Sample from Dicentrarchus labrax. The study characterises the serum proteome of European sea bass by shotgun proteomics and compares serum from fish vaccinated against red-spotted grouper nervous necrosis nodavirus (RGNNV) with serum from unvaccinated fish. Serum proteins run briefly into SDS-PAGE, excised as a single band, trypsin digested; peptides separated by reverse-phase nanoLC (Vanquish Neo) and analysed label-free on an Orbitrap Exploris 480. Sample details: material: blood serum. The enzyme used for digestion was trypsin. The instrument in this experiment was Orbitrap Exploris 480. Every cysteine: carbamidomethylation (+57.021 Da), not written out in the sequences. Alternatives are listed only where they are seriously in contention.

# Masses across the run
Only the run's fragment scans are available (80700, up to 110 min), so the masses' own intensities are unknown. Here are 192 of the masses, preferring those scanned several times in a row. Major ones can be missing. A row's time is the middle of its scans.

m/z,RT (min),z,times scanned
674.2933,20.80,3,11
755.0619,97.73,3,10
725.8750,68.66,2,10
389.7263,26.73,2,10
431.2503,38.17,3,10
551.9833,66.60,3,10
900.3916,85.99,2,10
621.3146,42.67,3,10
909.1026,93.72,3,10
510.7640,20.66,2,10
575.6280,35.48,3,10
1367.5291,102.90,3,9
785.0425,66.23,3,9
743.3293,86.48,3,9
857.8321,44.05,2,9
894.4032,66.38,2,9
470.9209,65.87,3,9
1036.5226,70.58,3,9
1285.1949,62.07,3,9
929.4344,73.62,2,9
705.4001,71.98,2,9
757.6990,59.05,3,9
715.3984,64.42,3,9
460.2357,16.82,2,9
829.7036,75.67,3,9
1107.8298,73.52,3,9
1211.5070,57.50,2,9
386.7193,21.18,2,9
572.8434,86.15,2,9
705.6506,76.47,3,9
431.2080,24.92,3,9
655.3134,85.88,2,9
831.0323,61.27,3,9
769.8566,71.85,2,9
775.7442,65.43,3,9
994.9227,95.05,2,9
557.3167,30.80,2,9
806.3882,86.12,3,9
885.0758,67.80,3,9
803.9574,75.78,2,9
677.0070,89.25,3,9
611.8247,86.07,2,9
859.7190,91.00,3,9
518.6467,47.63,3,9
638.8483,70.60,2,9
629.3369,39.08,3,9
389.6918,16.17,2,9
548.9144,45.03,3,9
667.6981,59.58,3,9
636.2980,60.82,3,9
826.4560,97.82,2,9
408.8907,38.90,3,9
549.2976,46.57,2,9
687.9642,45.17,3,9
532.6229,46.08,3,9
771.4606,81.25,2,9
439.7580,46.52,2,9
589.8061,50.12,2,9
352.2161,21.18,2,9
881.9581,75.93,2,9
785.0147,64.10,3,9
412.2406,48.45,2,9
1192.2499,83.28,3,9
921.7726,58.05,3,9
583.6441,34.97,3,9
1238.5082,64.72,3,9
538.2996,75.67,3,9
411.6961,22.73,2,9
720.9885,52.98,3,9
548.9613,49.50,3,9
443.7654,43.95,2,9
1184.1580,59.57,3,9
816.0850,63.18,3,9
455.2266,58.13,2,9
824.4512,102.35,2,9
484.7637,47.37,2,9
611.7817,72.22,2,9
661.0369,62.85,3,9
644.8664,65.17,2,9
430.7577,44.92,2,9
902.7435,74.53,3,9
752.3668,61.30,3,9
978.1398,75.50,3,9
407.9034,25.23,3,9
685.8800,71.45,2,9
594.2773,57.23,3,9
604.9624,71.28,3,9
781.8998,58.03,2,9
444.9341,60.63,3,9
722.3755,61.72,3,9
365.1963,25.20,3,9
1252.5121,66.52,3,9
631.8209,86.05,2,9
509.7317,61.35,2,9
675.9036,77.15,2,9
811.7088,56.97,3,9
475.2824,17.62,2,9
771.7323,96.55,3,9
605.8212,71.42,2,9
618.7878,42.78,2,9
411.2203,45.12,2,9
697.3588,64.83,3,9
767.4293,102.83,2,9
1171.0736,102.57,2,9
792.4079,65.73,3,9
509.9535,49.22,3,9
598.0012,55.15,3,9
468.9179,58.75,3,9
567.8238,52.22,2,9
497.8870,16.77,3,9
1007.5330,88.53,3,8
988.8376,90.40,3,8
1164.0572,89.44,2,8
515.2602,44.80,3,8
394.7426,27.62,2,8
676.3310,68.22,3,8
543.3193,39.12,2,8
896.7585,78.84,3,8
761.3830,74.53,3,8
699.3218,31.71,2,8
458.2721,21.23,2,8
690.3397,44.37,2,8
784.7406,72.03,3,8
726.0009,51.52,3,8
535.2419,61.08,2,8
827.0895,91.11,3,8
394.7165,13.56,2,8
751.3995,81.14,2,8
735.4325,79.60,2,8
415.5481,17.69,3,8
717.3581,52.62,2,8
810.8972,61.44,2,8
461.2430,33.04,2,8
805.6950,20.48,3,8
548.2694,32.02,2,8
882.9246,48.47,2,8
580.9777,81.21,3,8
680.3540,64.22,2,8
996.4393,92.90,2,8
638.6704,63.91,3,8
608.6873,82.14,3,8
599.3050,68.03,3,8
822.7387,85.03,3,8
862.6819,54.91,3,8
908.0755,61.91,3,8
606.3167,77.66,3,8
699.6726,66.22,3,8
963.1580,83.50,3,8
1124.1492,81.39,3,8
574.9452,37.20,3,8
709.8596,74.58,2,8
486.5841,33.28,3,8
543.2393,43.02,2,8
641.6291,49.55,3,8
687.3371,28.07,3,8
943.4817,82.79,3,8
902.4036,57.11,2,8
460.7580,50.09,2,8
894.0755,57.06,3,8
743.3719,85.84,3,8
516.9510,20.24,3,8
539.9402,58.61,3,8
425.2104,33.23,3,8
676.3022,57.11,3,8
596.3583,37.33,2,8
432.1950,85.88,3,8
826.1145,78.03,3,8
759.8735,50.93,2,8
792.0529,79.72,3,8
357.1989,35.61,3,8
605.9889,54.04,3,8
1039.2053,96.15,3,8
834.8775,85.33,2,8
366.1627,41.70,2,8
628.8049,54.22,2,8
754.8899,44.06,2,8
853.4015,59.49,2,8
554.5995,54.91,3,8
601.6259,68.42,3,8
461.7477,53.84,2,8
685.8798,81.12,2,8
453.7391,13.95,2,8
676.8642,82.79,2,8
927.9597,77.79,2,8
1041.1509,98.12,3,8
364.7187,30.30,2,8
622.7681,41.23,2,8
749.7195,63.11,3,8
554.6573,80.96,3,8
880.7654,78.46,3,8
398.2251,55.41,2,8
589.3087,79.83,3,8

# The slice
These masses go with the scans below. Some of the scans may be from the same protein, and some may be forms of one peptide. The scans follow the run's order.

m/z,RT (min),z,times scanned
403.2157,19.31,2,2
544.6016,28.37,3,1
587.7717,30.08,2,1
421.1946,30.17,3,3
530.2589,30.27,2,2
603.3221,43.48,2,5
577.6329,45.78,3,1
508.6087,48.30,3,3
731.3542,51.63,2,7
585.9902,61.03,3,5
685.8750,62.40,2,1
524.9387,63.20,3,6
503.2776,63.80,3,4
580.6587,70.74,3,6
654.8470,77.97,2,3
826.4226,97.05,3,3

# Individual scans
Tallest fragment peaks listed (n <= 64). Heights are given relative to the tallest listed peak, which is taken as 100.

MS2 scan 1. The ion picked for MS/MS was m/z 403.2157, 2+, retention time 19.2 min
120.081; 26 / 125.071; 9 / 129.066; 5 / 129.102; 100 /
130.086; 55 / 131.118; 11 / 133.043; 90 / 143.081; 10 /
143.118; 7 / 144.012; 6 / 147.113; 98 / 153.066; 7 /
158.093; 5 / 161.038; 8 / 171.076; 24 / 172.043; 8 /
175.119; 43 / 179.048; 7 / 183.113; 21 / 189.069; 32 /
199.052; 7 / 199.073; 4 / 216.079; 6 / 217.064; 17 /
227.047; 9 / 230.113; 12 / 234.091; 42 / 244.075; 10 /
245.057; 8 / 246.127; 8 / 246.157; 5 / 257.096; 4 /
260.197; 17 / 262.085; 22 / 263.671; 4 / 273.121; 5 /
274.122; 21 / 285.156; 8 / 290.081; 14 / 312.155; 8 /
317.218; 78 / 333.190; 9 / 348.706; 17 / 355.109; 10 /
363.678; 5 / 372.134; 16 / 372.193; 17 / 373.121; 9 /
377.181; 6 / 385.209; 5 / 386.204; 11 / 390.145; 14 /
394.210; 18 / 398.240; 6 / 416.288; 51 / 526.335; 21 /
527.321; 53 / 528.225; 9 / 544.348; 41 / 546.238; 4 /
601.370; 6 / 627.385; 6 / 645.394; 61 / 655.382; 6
First choice: CTQVGLK (prob. 99%)
Source protein: Complement component C8 beta chain (A0A8C4ETN9)
Peak annotations: 147.11 y1 | 260.20 y2 | 317.22 y3 | 416.29 y4 | 544.35 y5 | 645.39 y6 | 262.09 b2 | 390.15 b3 | 546.24 b5 | 129.10 y1-H2O | 130.09 y1-NH3 | 527.32 y5-NH3 | 627.39 y6-H2O | 244.08 b2-H2O | 372.13 b3-H2O | 373.12 b3-NH3 | 528.23 b5-H2O | 133.04 a1 | 234.09 a2 | 394.21 p-H2O²⁺ | 230.11 int(TQ) | 285.16 int(QVG) | 386.20 int(TQVG) | 398.24 int(QVGL)

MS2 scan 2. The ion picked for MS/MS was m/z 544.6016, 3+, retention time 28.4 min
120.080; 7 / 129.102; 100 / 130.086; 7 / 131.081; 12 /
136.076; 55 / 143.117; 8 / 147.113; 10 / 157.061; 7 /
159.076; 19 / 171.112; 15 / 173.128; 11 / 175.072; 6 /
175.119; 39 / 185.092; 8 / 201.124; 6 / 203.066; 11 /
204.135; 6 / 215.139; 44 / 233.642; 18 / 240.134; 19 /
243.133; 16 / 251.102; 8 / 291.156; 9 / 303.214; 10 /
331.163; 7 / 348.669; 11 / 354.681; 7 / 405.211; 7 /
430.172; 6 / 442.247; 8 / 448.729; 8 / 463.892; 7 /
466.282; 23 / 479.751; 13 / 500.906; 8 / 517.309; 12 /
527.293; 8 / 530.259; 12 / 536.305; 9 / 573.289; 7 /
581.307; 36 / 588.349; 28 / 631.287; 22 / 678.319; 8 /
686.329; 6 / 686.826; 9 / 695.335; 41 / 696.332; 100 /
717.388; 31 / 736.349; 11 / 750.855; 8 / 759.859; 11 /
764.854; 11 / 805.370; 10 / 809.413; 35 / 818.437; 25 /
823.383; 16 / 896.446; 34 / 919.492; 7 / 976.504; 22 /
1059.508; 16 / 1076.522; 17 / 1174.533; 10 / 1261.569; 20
First choice: LEKSDYSLDDYKR (prob. 99%)
Source protein: Complement component C8 beta chain (A0A8C4ETN9)
Peak annotations: 175.12 y1 | 303.21 y2 | 466.28 y3 | 233.64 y3²⁺ | 581.31 y4 | 291.16 y4²⁺ | 696.33 y5 | 348.67 y5²⁺ | 809.41 y6 | 405.21 y6²⁺ | 896.45 y7 | 448.73 y7²⁺ | 1059.51 y8 | 530.26 y8²⁺ | 1174.53 y9 | 1261.57 y10 | 631.29 y10²⁺ | 695.34 y11²⁺ | 463.89 y11³⁺ | 759.86 y12²⁺ | 243.13 b2 | 573.29 b5 | 736.35 b6 | 823.38 b7 | 678.32 y5-H2O | 686.33 y11-H2O²⁺ | 686.83 y11-NH3²⁺ | 750.86 y12-H2O²⁺ | 805.37 b7-H2O | 215.14 a2 | 173.13 int(SL-CO) | 175.07 int(SD-CO) | 201.12 int(SL) | 203.07 int(SD) | 251.10 int(YS) | 331.16 int(KSD) | 136.08 imm. Y

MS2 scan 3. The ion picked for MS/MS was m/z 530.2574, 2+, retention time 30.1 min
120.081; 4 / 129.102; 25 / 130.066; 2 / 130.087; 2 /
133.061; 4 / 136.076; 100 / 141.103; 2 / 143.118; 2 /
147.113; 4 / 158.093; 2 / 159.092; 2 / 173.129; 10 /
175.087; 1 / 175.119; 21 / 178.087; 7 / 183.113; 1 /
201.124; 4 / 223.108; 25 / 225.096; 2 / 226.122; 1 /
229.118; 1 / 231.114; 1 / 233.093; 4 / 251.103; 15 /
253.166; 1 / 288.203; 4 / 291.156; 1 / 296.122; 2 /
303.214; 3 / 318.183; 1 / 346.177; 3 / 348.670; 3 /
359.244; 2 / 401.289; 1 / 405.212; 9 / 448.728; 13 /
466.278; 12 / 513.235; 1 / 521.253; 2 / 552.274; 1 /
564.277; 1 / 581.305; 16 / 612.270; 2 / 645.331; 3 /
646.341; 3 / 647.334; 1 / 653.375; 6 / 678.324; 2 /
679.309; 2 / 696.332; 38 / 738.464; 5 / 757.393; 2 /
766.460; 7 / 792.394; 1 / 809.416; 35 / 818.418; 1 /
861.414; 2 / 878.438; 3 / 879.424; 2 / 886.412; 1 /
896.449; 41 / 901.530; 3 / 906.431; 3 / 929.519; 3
Relative to scan 2, this peptide measures about 572.28 Da lighter. The peaks in common include that scan's y4, y4²⁺, y5, y5²⁺, y6, y6²⁺, y7 and y7²⁺. Moved by the same mass: that scan's b7 to 251.10 (b2 here).
First choice: YSLDDYKR (prob. 99%)
Source protein: Complement component C8 beta chain (A0A8C4ETN9)
Peak annotations: 175.12 y1 | 303.21 y2 | 466.28 y3 | 581.31 y4 | 291.16 y4²⁺ | 696.33 y5 | 348.67 y5²⁺ | 809.42 y6 | 405.21 y6²⁺ | 896.45 y7 | 448.73 y7²⁺ | 251.10 b2 | 158.09 y1-NH3 | 564.28 y4-NH3 | 678.32 y5-H2O | 679.31 y5-NH3 | 792.39 y6-NH3 | 878.44 y7-H2O | 879.42 y7-NH3 | 233.09 b2-H2O | 346.18 b3-H2O | 223.11 a2 | 521.25 p-H2O²⁺ | 173.13 int(SL-CO) | 183.11 int(SL-H2O) | 201.12 int(SL) | 229.12 int(LD) | 136.08 imm. Y

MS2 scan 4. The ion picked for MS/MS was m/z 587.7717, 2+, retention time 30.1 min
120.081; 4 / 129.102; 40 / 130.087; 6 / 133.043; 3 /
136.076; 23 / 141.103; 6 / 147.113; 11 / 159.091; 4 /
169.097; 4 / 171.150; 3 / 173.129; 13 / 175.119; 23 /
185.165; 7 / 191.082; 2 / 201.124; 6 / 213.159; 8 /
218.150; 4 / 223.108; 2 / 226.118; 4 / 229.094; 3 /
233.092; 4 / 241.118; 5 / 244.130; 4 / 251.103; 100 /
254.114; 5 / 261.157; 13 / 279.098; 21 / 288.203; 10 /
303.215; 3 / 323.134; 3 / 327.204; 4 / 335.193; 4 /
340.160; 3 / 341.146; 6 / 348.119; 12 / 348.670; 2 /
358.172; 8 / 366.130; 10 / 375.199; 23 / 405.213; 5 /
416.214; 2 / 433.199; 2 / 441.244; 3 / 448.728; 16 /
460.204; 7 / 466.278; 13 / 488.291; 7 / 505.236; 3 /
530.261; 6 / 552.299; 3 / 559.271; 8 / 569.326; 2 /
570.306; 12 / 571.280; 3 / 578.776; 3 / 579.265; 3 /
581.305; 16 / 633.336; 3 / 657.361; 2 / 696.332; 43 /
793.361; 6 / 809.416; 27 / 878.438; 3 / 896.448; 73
Relative to scan 3, the neutral mass is about 115.03 Da heavier. Shared peaks include that scan's y3, y4, y5, y5²⁺, y6, y6²⁺, y7 and y7²⁺. Shifted by that mass: that scan's b2 to 366.13 (b3 here).
First choice: DYSLDDYKR (prob. 99%)
Source protein: Complement component C8 beta chain (A0A8C4ETN9)
Peak annotations: 175.12 y1 | 303.22 y2 | 466.28 y3 | 581.31 y4 | 696.33 y5 | 348.67 y5²⁺ | 809.42 y6 | 405.21 y6²⁺ | 896.45 y7 | 448.73 y7²⁺ | 530.26 y8²⁺ | 279.10 b2 | 366.13 b3 | 340.16 y5-NH3²⁺ | 878.44 y7-H2O | 348.12 b3-H2O | 251.10 a2 | 579.27 p-NH3²⁺ | 173.13 int(SL-CO) | 201.12 int(SL) | 136.08 imm. Y

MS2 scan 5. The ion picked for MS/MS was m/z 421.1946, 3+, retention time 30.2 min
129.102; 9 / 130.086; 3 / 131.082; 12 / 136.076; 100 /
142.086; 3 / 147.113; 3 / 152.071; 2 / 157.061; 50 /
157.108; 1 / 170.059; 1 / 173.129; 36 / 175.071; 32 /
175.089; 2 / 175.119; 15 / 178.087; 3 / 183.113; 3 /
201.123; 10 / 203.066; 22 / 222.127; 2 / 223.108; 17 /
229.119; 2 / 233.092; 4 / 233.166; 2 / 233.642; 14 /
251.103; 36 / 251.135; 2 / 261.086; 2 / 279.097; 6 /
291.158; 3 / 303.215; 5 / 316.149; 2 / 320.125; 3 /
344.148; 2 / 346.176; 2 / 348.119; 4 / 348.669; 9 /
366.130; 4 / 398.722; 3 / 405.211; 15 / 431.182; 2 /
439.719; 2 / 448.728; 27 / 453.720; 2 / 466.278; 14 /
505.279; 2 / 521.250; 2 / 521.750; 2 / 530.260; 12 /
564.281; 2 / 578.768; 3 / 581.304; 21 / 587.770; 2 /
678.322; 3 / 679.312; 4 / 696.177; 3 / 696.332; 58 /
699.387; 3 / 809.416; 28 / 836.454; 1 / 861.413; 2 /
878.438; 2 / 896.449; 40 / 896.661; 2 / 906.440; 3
Relative to scan 4, this peptide measures about 87.03 Da heavier. Recurring here: scan 4's y4, y5, y5²⁺, y6, y6²⁺, y7, y7²⁺ and y8²⁺. Moved by the same mass: that scan's b2 to 366.13 (b3 here).
First choice: SDYSLDDYKR (prob. 99%)
Source protein: Complement component C8 beta chain (A0A8C4ETN9)
Peak annotations: 175.12 y1 | 303.22 y2 | 466.28 y3 | 233.64 y3²⁺ | 581.30 y4 | 291.16 y4²⁺ | 696.33 y5 | 348.67 y5²⁺ | 809.42 y6 | 405.21 y6²⁺ | 896.45 y7 | 448.73 y7²⁺ | 530.26 y8²⁺ | 587.77 y9²⁺ | 203.07 b2 | 366.13 b3 | 157.11 y1-H2O | 564.28 y4-NH3 | 678.32 y5-H2O | 679.31 y5-NH3 | 878.44 y7-H2O | 439.72 y7-H2O²⁺ | 521.25 y8-H2O²⁺ | 521.75 y8-NH3²⁺ | 578.77 y9-H2O²⁺ | 348.12 b3-H2O | 175.07 a2 | 173.13 int(SL-CO) | 183.11 int(SL-H2O) | 201.12 int(SL) | 223.11 int(YS-CO) | 229.12 int(LD) | 233.09 int(YS-H2O) | 251.10 int(YS) | 279.10 int(DY) | 316.15 int(SLD) | 344.15 int(LDD) | 136.08 imm. Y

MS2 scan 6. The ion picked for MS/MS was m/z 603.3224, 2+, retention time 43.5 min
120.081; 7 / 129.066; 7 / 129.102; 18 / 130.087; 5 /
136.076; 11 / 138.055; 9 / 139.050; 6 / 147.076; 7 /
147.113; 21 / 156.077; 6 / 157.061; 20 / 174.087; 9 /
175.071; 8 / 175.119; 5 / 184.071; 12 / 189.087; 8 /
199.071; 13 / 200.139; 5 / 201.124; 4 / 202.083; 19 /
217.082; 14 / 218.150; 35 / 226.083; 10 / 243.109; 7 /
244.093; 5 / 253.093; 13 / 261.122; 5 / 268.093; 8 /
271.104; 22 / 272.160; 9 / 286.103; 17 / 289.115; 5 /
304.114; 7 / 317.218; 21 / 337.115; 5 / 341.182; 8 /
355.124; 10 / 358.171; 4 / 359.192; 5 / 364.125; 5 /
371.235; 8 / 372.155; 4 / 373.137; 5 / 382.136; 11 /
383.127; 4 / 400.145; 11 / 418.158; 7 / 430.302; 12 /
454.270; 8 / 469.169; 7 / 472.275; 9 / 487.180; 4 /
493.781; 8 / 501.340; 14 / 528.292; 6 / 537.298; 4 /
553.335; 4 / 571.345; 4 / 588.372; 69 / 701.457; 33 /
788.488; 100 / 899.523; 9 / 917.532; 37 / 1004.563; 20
First choice: GGSSESISALVAK (prob. 99%)
Source protein: Complement component C8 beta chain (A0A8C4ETN9)
Peak annotations: 147.11 y1 | 218.15 y2 | 317.22 y3 | 430.30 y4 | 501.34 y5 | 588.37 y6 | 701.46 y7 | 788.49 y8 | 917.53 y9 | 1004.56 y10 | 202.08 b3 | 289.12 b4 | 418.16 b5 | 129.10 y1-H2O | 130.09 y1-NH3 | 200.14 y2-H2O | 201.12 y2-NH3 | 571.35 y6-NH3 | 899.52 y9-H2O | 493.78 y10-H2O²⁺ | 537.30 y11-H2O²⁺ | 184.07 b3-H2O | 271.10 b4-H2O | 400.15 b5-H2O | 487.18 b6-H2O | 174.09 a3 | 261.12 a4 | 147.08 int(SS-CO) | 157.06 int(SS-H2O) | 175.07 int(SS) | 189.09 int(SE-CO) | 199.07 int(SE-H2O) | 217.08 int(SE) | 272.16 int(ISA) | 286.10 int(SSE-H2O) | 304.11 int(SSE) | 359.19 int(SISA)

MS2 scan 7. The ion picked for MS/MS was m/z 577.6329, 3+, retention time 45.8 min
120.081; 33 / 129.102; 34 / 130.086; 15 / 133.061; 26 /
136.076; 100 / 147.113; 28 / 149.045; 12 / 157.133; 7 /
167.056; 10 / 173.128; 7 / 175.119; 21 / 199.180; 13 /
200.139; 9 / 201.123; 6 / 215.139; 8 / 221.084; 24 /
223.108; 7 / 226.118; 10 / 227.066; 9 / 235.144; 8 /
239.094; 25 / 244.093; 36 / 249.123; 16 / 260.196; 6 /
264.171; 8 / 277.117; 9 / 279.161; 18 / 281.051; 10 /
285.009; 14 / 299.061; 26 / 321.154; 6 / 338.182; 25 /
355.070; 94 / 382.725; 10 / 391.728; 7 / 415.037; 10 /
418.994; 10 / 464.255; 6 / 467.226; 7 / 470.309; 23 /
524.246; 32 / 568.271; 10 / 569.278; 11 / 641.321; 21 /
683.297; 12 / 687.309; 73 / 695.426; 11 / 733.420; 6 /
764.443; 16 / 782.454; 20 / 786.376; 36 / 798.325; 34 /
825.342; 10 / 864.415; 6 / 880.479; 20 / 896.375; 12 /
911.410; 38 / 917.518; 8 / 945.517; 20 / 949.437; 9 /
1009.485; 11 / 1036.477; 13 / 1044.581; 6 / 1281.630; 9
First choice: LRSLPQSYVYGEYR (prob. 99%)
Source protein: Complement component C8 beta chain (A0A8C4ETN9)
Peak annotations: 175.12 y1 | 338.18 y2 | 467.23 y3 | 524.25 y4 | 687.31 y5 | 786.38 y6 | 949.44 y7 | 1036.48 y8 | 470.31 b4 | 695.43 b6 | 782.45 b7 | 391.73 b7²⁺ | 945.52 b8 | 1044.58 b9 | 321.15 y2-NH3 | 764.44 b7-H2O | 382.73 b7-H2O²⁺ | 464.26 b8-H2O²⁺ | 917.52 a8 | 136.08 imm. Y

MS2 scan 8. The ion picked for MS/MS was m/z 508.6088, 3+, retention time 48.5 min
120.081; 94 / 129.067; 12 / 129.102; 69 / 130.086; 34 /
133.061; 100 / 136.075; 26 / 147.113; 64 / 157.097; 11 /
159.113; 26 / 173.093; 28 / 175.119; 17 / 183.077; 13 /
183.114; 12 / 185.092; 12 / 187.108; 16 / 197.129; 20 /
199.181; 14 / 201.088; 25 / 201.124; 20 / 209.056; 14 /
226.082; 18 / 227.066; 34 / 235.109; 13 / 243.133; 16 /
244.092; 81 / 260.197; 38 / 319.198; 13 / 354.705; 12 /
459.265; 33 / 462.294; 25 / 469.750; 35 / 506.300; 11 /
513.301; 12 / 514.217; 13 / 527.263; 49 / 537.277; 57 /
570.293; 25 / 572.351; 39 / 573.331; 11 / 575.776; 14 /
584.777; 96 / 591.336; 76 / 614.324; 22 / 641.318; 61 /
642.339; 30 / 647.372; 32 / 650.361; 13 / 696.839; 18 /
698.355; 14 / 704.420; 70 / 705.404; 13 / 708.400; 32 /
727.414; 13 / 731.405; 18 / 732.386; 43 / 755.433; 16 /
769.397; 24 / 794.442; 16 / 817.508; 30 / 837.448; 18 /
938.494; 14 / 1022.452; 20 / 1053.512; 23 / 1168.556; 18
First choice: AKAELELAQYM[Oxidation]LK (prob. 99%)
Source protein: Complement component C8 beta chain (A0A8C4ETN9)
Peak annotations: 147.11 y1 | 260.20 y2 | 570.29 y4 | 698.36 y5 | 769.40 y6 | 513.30 b5 | 642.34 b6 | 755.43 b7 | 129.10 y1-H2O | 130.09 y1-NH3 | 506.30 y4-CH4SO | 183.11 b2-NH3 | 136.08 imm. Y
Probable second peptide in the scan: GNTKVNIFNTLTAK, 3+, precursor 507.62. Ions: 319.20 y3 | 614.32 b6 | 647.37 y6 | 727.41 b7 | 794.44 y7

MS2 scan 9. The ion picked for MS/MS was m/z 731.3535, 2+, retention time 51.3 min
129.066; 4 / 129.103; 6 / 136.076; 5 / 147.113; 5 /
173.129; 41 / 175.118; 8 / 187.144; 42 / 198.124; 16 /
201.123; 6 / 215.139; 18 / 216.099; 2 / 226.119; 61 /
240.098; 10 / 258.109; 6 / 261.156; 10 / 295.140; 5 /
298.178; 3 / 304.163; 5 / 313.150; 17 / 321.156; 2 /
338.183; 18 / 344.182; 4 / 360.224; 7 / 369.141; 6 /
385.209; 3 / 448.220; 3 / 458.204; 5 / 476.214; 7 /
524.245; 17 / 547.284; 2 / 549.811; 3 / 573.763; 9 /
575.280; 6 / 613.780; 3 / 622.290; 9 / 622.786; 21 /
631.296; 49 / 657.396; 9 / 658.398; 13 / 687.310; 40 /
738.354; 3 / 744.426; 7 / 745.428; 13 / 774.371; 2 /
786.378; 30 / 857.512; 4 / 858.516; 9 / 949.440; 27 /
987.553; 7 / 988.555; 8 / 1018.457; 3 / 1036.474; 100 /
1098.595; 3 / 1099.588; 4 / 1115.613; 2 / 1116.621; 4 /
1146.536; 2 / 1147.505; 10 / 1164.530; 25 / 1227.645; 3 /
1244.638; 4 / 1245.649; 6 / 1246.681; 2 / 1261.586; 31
Against scan 7, the neutral mass is about 269.18 Da lighter. Recurring here: scan 7's y1, y2, y4, y5, y6, y7 and y8. Moved by the same mass: that scan's b4 to 201.12 (b2 here).
First choice: SLPQSYVYGEYR (prob. 99%)
Source protein: Complement component C8 beta chain (A0A8C4ETN9)
Peak annotations: 175.12 y1 | 338.18 y2 | 524.25 y4 | 687.31 y5 | 786.38 y6 | 949.44 y7 | 1036.47 y8 | 1164.53 y9 | 1261.59 y10 | 631.30 y10²⁺ | 201.12 b2 | 298.18 b3 | 321.16 y2-NH3 | 1018.46 y8-H2O | 1147.51 y9-NH3 | 573.76 y9-H2O²⁺ | 622.29 y10-H2O²⁺ | 622.79 y10-NH3²⁺ | 173.13 a2 | 198.12 int(PQ-CO) | 216.10 int(QS) | 226.12 int(PQ) | 295.14 int(PQS-H2O) | 313.15 int(PQS) | 476.21 int(PQSY) | 575.28 int(PQSYV) | 136.08 imm. Y

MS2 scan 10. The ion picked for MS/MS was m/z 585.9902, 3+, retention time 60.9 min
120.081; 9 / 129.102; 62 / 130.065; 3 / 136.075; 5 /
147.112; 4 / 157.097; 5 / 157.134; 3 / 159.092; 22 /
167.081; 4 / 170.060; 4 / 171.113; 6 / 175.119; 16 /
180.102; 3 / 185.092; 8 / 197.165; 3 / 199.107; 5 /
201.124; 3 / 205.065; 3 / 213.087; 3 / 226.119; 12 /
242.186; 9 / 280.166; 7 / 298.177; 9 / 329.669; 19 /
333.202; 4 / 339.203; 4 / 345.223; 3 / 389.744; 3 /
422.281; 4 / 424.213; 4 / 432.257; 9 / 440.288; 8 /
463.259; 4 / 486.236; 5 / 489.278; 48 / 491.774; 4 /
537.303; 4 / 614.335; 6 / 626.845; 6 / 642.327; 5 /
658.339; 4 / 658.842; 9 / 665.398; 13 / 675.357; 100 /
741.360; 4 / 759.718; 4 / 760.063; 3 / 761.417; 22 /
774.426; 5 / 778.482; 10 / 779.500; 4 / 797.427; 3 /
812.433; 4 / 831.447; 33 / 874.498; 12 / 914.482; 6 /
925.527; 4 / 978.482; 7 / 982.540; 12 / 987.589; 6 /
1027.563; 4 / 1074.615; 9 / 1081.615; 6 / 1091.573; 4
First choice: KLPTPQLM[Oxidation]GVWGSAVR (prob. 99%)
Source protein: Complement component C8 beta chain (A0A8C4ETN9)
Peak annotations: 175.12 y1 | 345.22 y3 | 432.26 y4 | 489.28 y5 | 675.36 y6 | 774.43 y7 | 831.45 y8 | 978.48 y9 | 1091.57 y10 | 658.84 y12²⁺ | 242.19 b2 | 440.29 b4 | 665.40 b6 | 333.20 b6²⁺ | 778.48 b7 | 389.74 b7²⁺ | 463.26 b8²⁺ | 982.54 b9 | 491.77 b9²⁺ | 1081.62 b10 | 329.67 y6-NH3²⁺ | 914.48 y9-CH4SO | 1027.56 y10-CH4SO | 626.85 y12-CH4SO²⁺ | 129.10 int(GV-CO) | 157.10 int(GV) | 171.11 int(AV) | 199.11 int(PT) | 205.07 int(M[Oxidation]G) | 226.12 int(PQ) | 339.20 int(PQL) | 486.24 int(PQLM[Oxidation]) | 537.30 int(PTPQL) | 642.33 int(PQLM[Oxidation]GV) | 159.09 imm. W

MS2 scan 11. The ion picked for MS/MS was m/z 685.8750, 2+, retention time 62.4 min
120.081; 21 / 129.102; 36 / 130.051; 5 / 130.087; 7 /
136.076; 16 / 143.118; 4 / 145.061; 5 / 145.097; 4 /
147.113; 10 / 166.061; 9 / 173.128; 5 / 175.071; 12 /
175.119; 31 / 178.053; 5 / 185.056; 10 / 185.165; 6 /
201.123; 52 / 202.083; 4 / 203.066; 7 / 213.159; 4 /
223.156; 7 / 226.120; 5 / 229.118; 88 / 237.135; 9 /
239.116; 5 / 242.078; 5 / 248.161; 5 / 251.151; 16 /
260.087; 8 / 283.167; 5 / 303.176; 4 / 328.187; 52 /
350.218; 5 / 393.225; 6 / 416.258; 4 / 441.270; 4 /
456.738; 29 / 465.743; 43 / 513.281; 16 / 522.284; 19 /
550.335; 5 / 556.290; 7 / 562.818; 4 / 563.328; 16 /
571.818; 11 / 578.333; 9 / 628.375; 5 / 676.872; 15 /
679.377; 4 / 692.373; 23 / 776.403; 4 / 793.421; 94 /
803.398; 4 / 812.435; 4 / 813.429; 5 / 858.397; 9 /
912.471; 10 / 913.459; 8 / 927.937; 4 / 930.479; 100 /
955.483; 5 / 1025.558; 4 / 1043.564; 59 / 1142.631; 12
First choice: DLVLHTEFLQR (prob. 99%)
Source protein: Complement component C8 beta chain (A0A8C4ETN9)
Peak annotations: 175.12 y1 | 303.18 y2 | 416.26 y3 | 563.33 y4 | 692.37 y5 | 793.42 y6 | 930.48 y7 | 465.74 y7²⁺ | 1043.56 y8 | 522.28 y8²⁺ | 1142.63 y9 | 571.82 y9²⁺ | 229.12 b2 | 328.19 b3 | 441.27 b4 | 578.33 b5 | 679.38 b6 | 955.48 b8 | 912.47 y7-H2O | 913.46 y7-NH3 | 456.74 y7-H2O²⁺ | 1025.56 y8-H2O | 513.28 y8-H2O²⁺ | 562.82 y9-H2O²⁺ | 201.12 a2 | 550.34 a5 | 676.87 p-H2O²⁺ | 185.17 int(LV-CO) | 213.16 int(LV) | 223.16 int(LH-CO) | 239.12 int(HT) | 251.15 int(LH) | 350.22 int(VLH) | 120.08 imm. F

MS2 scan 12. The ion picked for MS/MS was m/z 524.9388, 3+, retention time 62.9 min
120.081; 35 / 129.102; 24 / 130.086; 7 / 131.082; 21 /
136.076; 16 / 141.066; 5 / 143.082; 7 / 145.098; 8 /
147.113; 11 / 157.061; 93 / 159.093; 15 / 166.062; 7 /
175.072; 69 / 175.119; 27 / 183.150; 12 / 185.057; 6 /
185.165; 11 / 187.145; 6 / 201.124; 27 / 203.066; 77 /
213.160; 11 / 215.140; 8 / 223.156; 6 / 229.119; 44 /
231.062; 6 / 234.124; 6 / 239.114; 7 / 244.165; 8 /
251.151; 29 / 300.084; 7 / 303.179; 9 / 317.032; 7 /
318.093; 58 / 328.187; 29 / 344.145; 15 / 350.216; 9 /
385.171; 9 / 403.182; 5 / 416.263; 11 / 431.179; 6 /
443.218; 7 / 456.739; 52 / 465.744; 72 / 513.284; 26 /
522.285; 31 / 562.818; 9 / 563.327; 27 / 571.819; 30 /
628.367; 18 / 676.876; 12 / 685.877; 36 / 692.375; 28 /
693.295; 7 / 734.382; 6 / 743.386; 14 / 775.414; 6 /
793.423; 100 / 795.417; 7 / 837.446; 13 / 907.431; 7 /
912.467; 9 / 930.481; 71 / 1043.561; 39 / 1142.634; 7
Against scan 11, this peptide measures about 202.06 Da heavier. Shared peaks include scan 11's y5, y6, y7, y7²⁺, y8, y8²⁺, y9 and y9²⁺. Shifted by that mass: scan 11's b2 to 431.18 (b4 here).
First choice: SDDLVLHTEFLQR (prob. 99%)
Source protein: Complement component C8 beta chain (A0A8C4ETN9)
Peak annotations: 175.12 y1 | 303.18 y2 | 416.26 y3 | 563.33 y4 | 692.38 y5 | 793.42 y6 | 930.48 y7 | 465.74 y7²⁺ | 1043.56 y8 | 522.29 y8²⁺ | 1142.63 y9 | 571.82 y9²⁺ | 628.37 y10²⁺ | 685.88 y11²⁺ | 743.39 y12²⁺ | 203.07 b2 | 318.09 b3 | 431.18 b4 | 775.41 y6-H2O | 912.47 y7-H2O | 456.74 y7-H2O²⁺ | 513.28 y8-H2O²⁺ | 562.82 y9-H2O²⁺ | 676.88 y11-H2O²⁺ | 734.38 y12-H2O²⁺ | 185.06 b2-H2O | 300.08 b3-H2O | 175.07 a2 | 403.18 a4 | 185.17 int(LV-CO) | 201.12 int(DL-CO) | 213.16 int(LV) | 223.16 int(LH-CO) | 229.12 int(DL) | 231.06 int(DD) | 239.11 int(HT) | 251.15 int(LH) | 328.19 int(DLV) | 344.15 int(DDL) | 350.22 int(VLH) | 443.22 int(DDLV) | 120.08 imm. F

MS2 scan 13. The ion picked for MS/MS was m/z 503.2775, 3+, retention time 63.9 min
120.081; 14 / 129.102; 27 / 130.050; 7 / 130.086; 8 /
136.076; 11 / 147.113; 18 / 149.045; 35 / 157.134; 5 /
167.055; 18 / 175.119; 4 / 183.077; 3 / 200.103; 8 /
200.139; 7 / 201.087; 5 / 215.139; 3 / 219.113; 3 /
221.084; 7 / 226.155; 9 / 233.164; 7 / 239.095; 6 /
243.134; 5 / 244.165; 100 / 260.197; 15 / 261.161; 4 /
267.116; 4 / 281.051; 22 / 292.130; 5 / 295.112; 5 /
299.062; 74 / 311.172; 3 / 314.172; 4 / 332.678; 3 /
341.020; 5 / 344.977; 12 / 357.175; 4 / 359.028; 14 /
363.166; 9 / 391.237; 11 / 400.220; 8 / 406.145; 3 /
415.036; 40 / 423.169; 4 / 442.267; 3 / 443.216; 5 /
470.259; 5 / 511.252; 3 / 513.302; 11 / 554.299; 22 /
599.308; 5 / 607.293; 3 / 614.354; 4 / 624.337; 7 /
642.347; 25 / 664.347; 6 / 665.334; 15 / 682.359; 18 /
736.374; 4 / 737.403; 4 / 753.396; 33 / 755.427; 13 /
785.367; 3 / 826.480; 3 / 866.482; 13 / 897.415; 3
Compared with scan 8, this peptide measures about 15.99 Da lighter. Shared peaks include scan 8's b5, b6, b7, y1 and y2. Shifted by that mass: that scan's y4 to 554.30, y5 to 682.36, y6 to 753.40.
First choice: AKAELELAQYMLK (prob. 99%)
Source protein: Complement component C8 beta chain (A0A8C4ETN9)
Peak annotations: 147.11 y1 | 260.20 y2 | 391.24 y3 | 554.30 y4 | 682.36 y5 | 753.40 y6 | 866.48 y7 | 200.14 b2 | 400.22 b4 | 513.30 b5 | 642.35 b6 | 755.43 b7 | 129.10 y1-H2O | 130.09 y1-NH3 | 665.33 y5-NH3 | 736.37 y6-NH3 | 624.34 b6-H2O | 614.35 a6 | 314.17 int(AEL) | 363.17 int(AQY) | 423.17 int(QYM) | 442.27 int(KAEL) | 443.22 int(AELE) | 136.08 imm. Y

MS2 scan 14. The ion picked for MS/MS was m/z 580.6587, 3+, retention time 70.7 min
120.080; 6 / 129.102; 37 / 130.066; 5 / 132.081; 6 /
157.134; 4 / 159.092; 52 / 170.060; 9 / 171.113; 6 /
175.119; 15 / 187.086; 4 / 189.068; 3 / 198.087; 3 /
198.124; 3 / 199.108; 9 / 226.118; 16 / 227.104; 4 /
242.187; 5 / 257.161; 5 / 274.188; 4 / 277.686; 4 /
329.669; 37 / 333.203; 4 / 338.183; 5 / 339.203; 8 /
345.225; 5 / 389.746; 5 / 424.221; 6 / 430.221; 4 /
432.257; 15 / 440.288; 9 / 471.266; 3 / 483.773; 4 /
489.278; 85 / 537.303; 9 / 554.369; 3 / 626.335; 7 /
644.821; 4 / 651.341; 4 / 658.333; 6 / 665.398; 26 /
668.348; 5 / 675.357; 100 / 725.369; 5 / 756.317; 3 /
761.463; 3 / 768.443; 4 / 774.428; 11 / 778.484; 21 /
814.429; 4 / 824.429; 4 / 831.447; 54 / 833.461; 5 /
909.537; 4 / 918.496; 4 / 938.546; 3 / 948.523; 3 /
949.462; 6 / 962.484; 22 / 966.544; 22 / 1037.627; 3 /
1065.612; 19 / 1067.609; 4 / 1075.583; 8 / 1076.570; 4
Against scan 10, this peptide measures about 15.99 Da lighter. Shared peaks include that scan's b7²⁺, y1, y3, y4, y5, y6, y7 and y8. Moved by the same mass, divided by the ion's charge: that scan's b9 to 966.54, b9²⁺ to 483.77, b10 to 1065.61, y9 to 962.48.
First choice: KLPTPQLMGVWGSAVR (prob. 99%)
Source protein: Complement component C8 beta chain (A0A8C4ETN9)
Peak annotations: 175.12 y1 | 274.19 y2 | 345.23 y3 | 432.26 y4 | 489.28 y5 | 675.36 y6 | 338.18 y6²⁺ | 774.43 y7 | 831.45 y8 | 962.48 y9 | 242.19 b2 | 440.29 b4 | 665.40 b6 | 333.20 b6²⁺ | 778.48 b7 | 389.75 b7²⁺ | 966.54 b9 | 483.77 b9²⁺ | 1065.61 b10 | 257.16 y2-NH3 | 471.27 y5-H2O | 658.33 y6-NH3 | 329.67 y6-NH3²⁺ | 814.43 y8-NH3 | 761.46 b7-NH3 | 938.55 a9 | 171.11 int(AV) | 189.07 int(MG) | 198.12 int(PQ-CO) | 199.11 int(PT) | 226.12 int(PQ) | 339.20 int(PQL) | 424.22 int(PTPQ) | 537.30 int(PTPQL) | 626.34 int(PQLMGV) | 668.35 int(PTPQLM) | 159.09 imm. W

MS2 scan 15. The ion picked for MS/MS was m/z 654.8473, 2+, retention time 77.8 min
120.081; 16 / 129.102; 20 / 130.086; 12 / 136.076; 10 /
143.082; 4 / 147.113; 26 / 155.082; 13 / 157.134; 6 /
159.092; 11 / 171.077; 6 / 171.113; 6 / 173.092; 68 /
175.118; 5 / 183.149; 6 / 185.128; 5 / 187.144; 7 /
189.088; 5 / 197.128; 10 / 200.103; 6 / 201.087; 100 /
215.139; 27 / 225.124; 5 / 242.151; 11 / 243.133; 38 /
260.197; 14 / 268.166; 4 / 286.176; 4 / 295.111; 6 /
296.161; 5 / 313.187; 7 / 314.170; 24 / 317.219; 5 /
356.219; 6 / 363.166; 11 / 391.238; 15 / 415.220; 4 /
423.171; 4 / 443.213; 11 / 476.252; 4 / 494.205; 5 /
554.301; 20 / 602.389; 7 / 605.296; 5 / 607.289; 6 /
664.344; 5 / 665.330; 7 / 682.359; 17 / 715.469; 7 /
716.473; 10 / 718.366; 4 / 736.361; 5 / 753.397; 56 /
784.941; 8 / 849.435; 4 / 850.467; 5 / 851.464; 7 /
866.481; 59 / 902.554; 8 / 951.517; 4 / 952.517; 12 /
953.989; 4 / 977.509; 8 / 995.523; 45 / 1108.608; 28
Against scan 13, this peptide measures about 199.13 Da lighter. Shared peaks include scan 13's y1, y2, y3, y4, y5, y6 and y7. Shifted by that mass: scan 13's b4 to 201.09 (b2 here), b5 to 314.17 (b3 here), b6 to 443.21 (b4 here).
First choice: AELELAQYMLK (prob. 99%)
Source protein: Complement component C8 beta chain (A0A8C4ETN9)
Peak annotations: 147.11 y1 | 260.20 y2 | 391.24 y3 | 554.30 y4 | 682.36 y5 | 753.40 y6 | 866.48 y7 | 995.52 y8 | 1108.61 y9 | 201.09 b2 | 314.17 b3 | 443.21 b4 | 129.10 y1-H2O | 130.09 y1-NH3 | 665.33 y5-NH3 | 977.51 y8-H2O | 296.16 b3-H2O | 173.09 a2 | 286.18 a3 | 415.22 a4 | 157.13 int(LA-CO) | 185.13 int(LA) | 200.10 int(AQ) | 215.14 int(EL-CO) | 225.12 int(EL-H2O) | 243.13 int(EL) | 295.11 int(YM) | 313.19 int(LAQ) | 356.22 int(LEL) | 363.17 int(AQY) | 423.17 int(QYM) | 476.25 int(LAQY) | 494.21 int(AQYM) | 136.08 imm. Y
Probable second peptide in the scan: LGAITASVFEGLK, 2+, precursor 653.37. Ions: 171.11 b2 | 242.15 b3 | 317.22 y3 | 850.47 y8 | 951.52 y9

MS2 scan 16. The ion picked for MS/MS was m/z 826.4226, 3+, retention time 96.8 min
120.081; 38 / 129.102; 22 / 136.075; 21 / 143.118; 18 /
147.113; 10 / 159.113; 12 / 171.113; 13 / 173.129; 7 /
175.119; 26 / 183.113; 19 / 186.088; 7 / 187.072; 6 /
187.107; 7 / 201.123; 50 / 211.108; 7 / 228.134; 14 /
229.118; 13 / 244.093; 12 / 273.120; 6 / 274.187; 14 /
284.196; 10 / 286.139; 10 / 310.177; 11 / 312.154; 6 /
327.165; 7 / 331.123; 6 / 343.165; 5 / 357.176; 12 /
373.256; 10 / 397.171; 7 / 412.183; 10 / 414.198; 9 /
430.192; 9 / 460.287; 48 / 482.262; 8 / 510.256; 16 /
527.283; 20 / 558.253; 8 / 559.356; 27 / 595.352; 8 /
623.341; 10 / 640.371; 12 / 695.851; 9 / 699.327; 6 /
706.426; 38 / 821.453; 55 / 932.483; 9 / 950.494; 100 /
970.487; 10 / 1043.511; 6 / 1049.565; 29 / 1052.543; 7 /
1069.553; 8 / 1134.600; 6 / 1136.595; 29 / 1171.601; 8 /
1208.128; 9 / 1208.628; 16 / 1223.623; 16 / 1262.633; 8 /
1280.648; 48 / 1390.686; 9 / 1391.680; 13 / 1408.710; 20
First choice: GLLNEIGGDTVQGSSVEDFVSVVR (prob. 99%)
Source protein: Complement component C8 beta chain (A0A8C4ETN9)
Peak annotations: 175.12 y1 | 274.19 y2 | 373.26 y3 | 460.29 y4 | 559.36 y5 | 706.43 y6 | 821.45 y7 | 950.49 y8 | 1049.57 y9 | 1136.60 y10 | 1223.62 y11 | 1280.65 y12 | 1408.71 y13 | 171.11 b2 | 284.20 b3 | 527.28 b5 | 640.37 b6 | 970.49 b10 | 1069.55 b11 | 932.48 y8-H2O | 1262.63 y12-H2O | 1390.69 y13-H2O | 1391.68 y13-NH3 | 695.85 y13-H2O²⁺ | 510.26 b5-NH3 | 623.34 b6-NH3 | 143.12 a2 | 159.11 int(SV-CO) | 173.13 int(TV-CO) | 183.11 int(TV-H2O) | 186.09 int(QG) | 187.11 int(SV) | 201.12 int(TV) | 211.11 int(VE-H2O) | 228.13 int(LN) | 229.12 int(VE) | 244.09 int(NE) | 273.12 int(QGS) | 331.12 int(GGDT) | 357.18 int(LNE) | 414.20 int(NEIG) | 120.08 imm. F

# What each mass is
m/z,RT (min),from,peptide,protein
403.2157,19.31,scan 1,CTQVGLK,Complement component C8 beta chain (A0A8C4ETN9)
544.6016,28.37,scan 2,LEKSDYSLDDYKR,Complement component C8 beta chain (A0A8C4ETN9)
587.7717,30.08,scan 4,DYSLDDYKR,Complement component C8 beta chain (A0A8C4ETN9)
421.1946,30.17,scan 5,SDYSLDDYKR,Complement component C8 beta chain (A0A8C4ETN9)
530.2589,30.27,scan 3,YSLDDYKR,Complement component C8 beta chain (A0A8C4ETN9)
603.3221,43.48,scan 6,GGSSESISALVAK,Complement component C8 beta chain (A0A8C4ETN9)
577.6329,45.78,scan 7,LRSLPQSYVYGEYR,Complement component C8 beta chain (A0A8C4ETN9)
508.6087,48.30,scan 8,AKAELELAQYM[Oxidation]LK,Complement component C8 beta chain (A0A8C4ETN9)
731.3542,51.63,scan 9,SLPQSYVYGEYR,Complement component C8 beta chain (A0A8C4ETN9)
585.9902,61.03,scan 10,KLPTPQLM[Oxidation]GVWGSAVR,Complement component C8 beta chain (A0A8C4ETN9)
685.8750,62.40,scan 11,DLVLHTEFLQR,Complement component C8 beta chain (A0A8C4ETN9)
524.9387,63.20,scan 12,SDDLVLHTEFLQR,Complement component C8 beta chain (A0A8C4ETN9)
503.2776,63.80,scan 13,AKAELELAQYMLK,Complement component C8 beta chain (A0A8C4ETN9)
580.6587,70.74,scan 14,KLPTPQLMGVWGSAVR,Complement component C8 beta chain (A0A8C4ETN9)
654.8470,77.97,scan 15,AELELAQYMLK,Complement component C8 beta chain (A0A8C4ETN9)
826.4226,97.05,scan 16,GLLNEIGGDTVQGSSVEDFVSVVR,Complement component C8 beta chain (A0A8C4ETN9)

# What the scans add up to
- Scans 1, 2, 3, 4, 5, 6, 7, 8, 9, 10, 11, 12, 13, 14, 15 and 16: 14 peptides of Complement component C8 beta chain (A0A8C4ETN9). These scans cover residues 266-305, 336-355 and 376-428 of its 563 residues.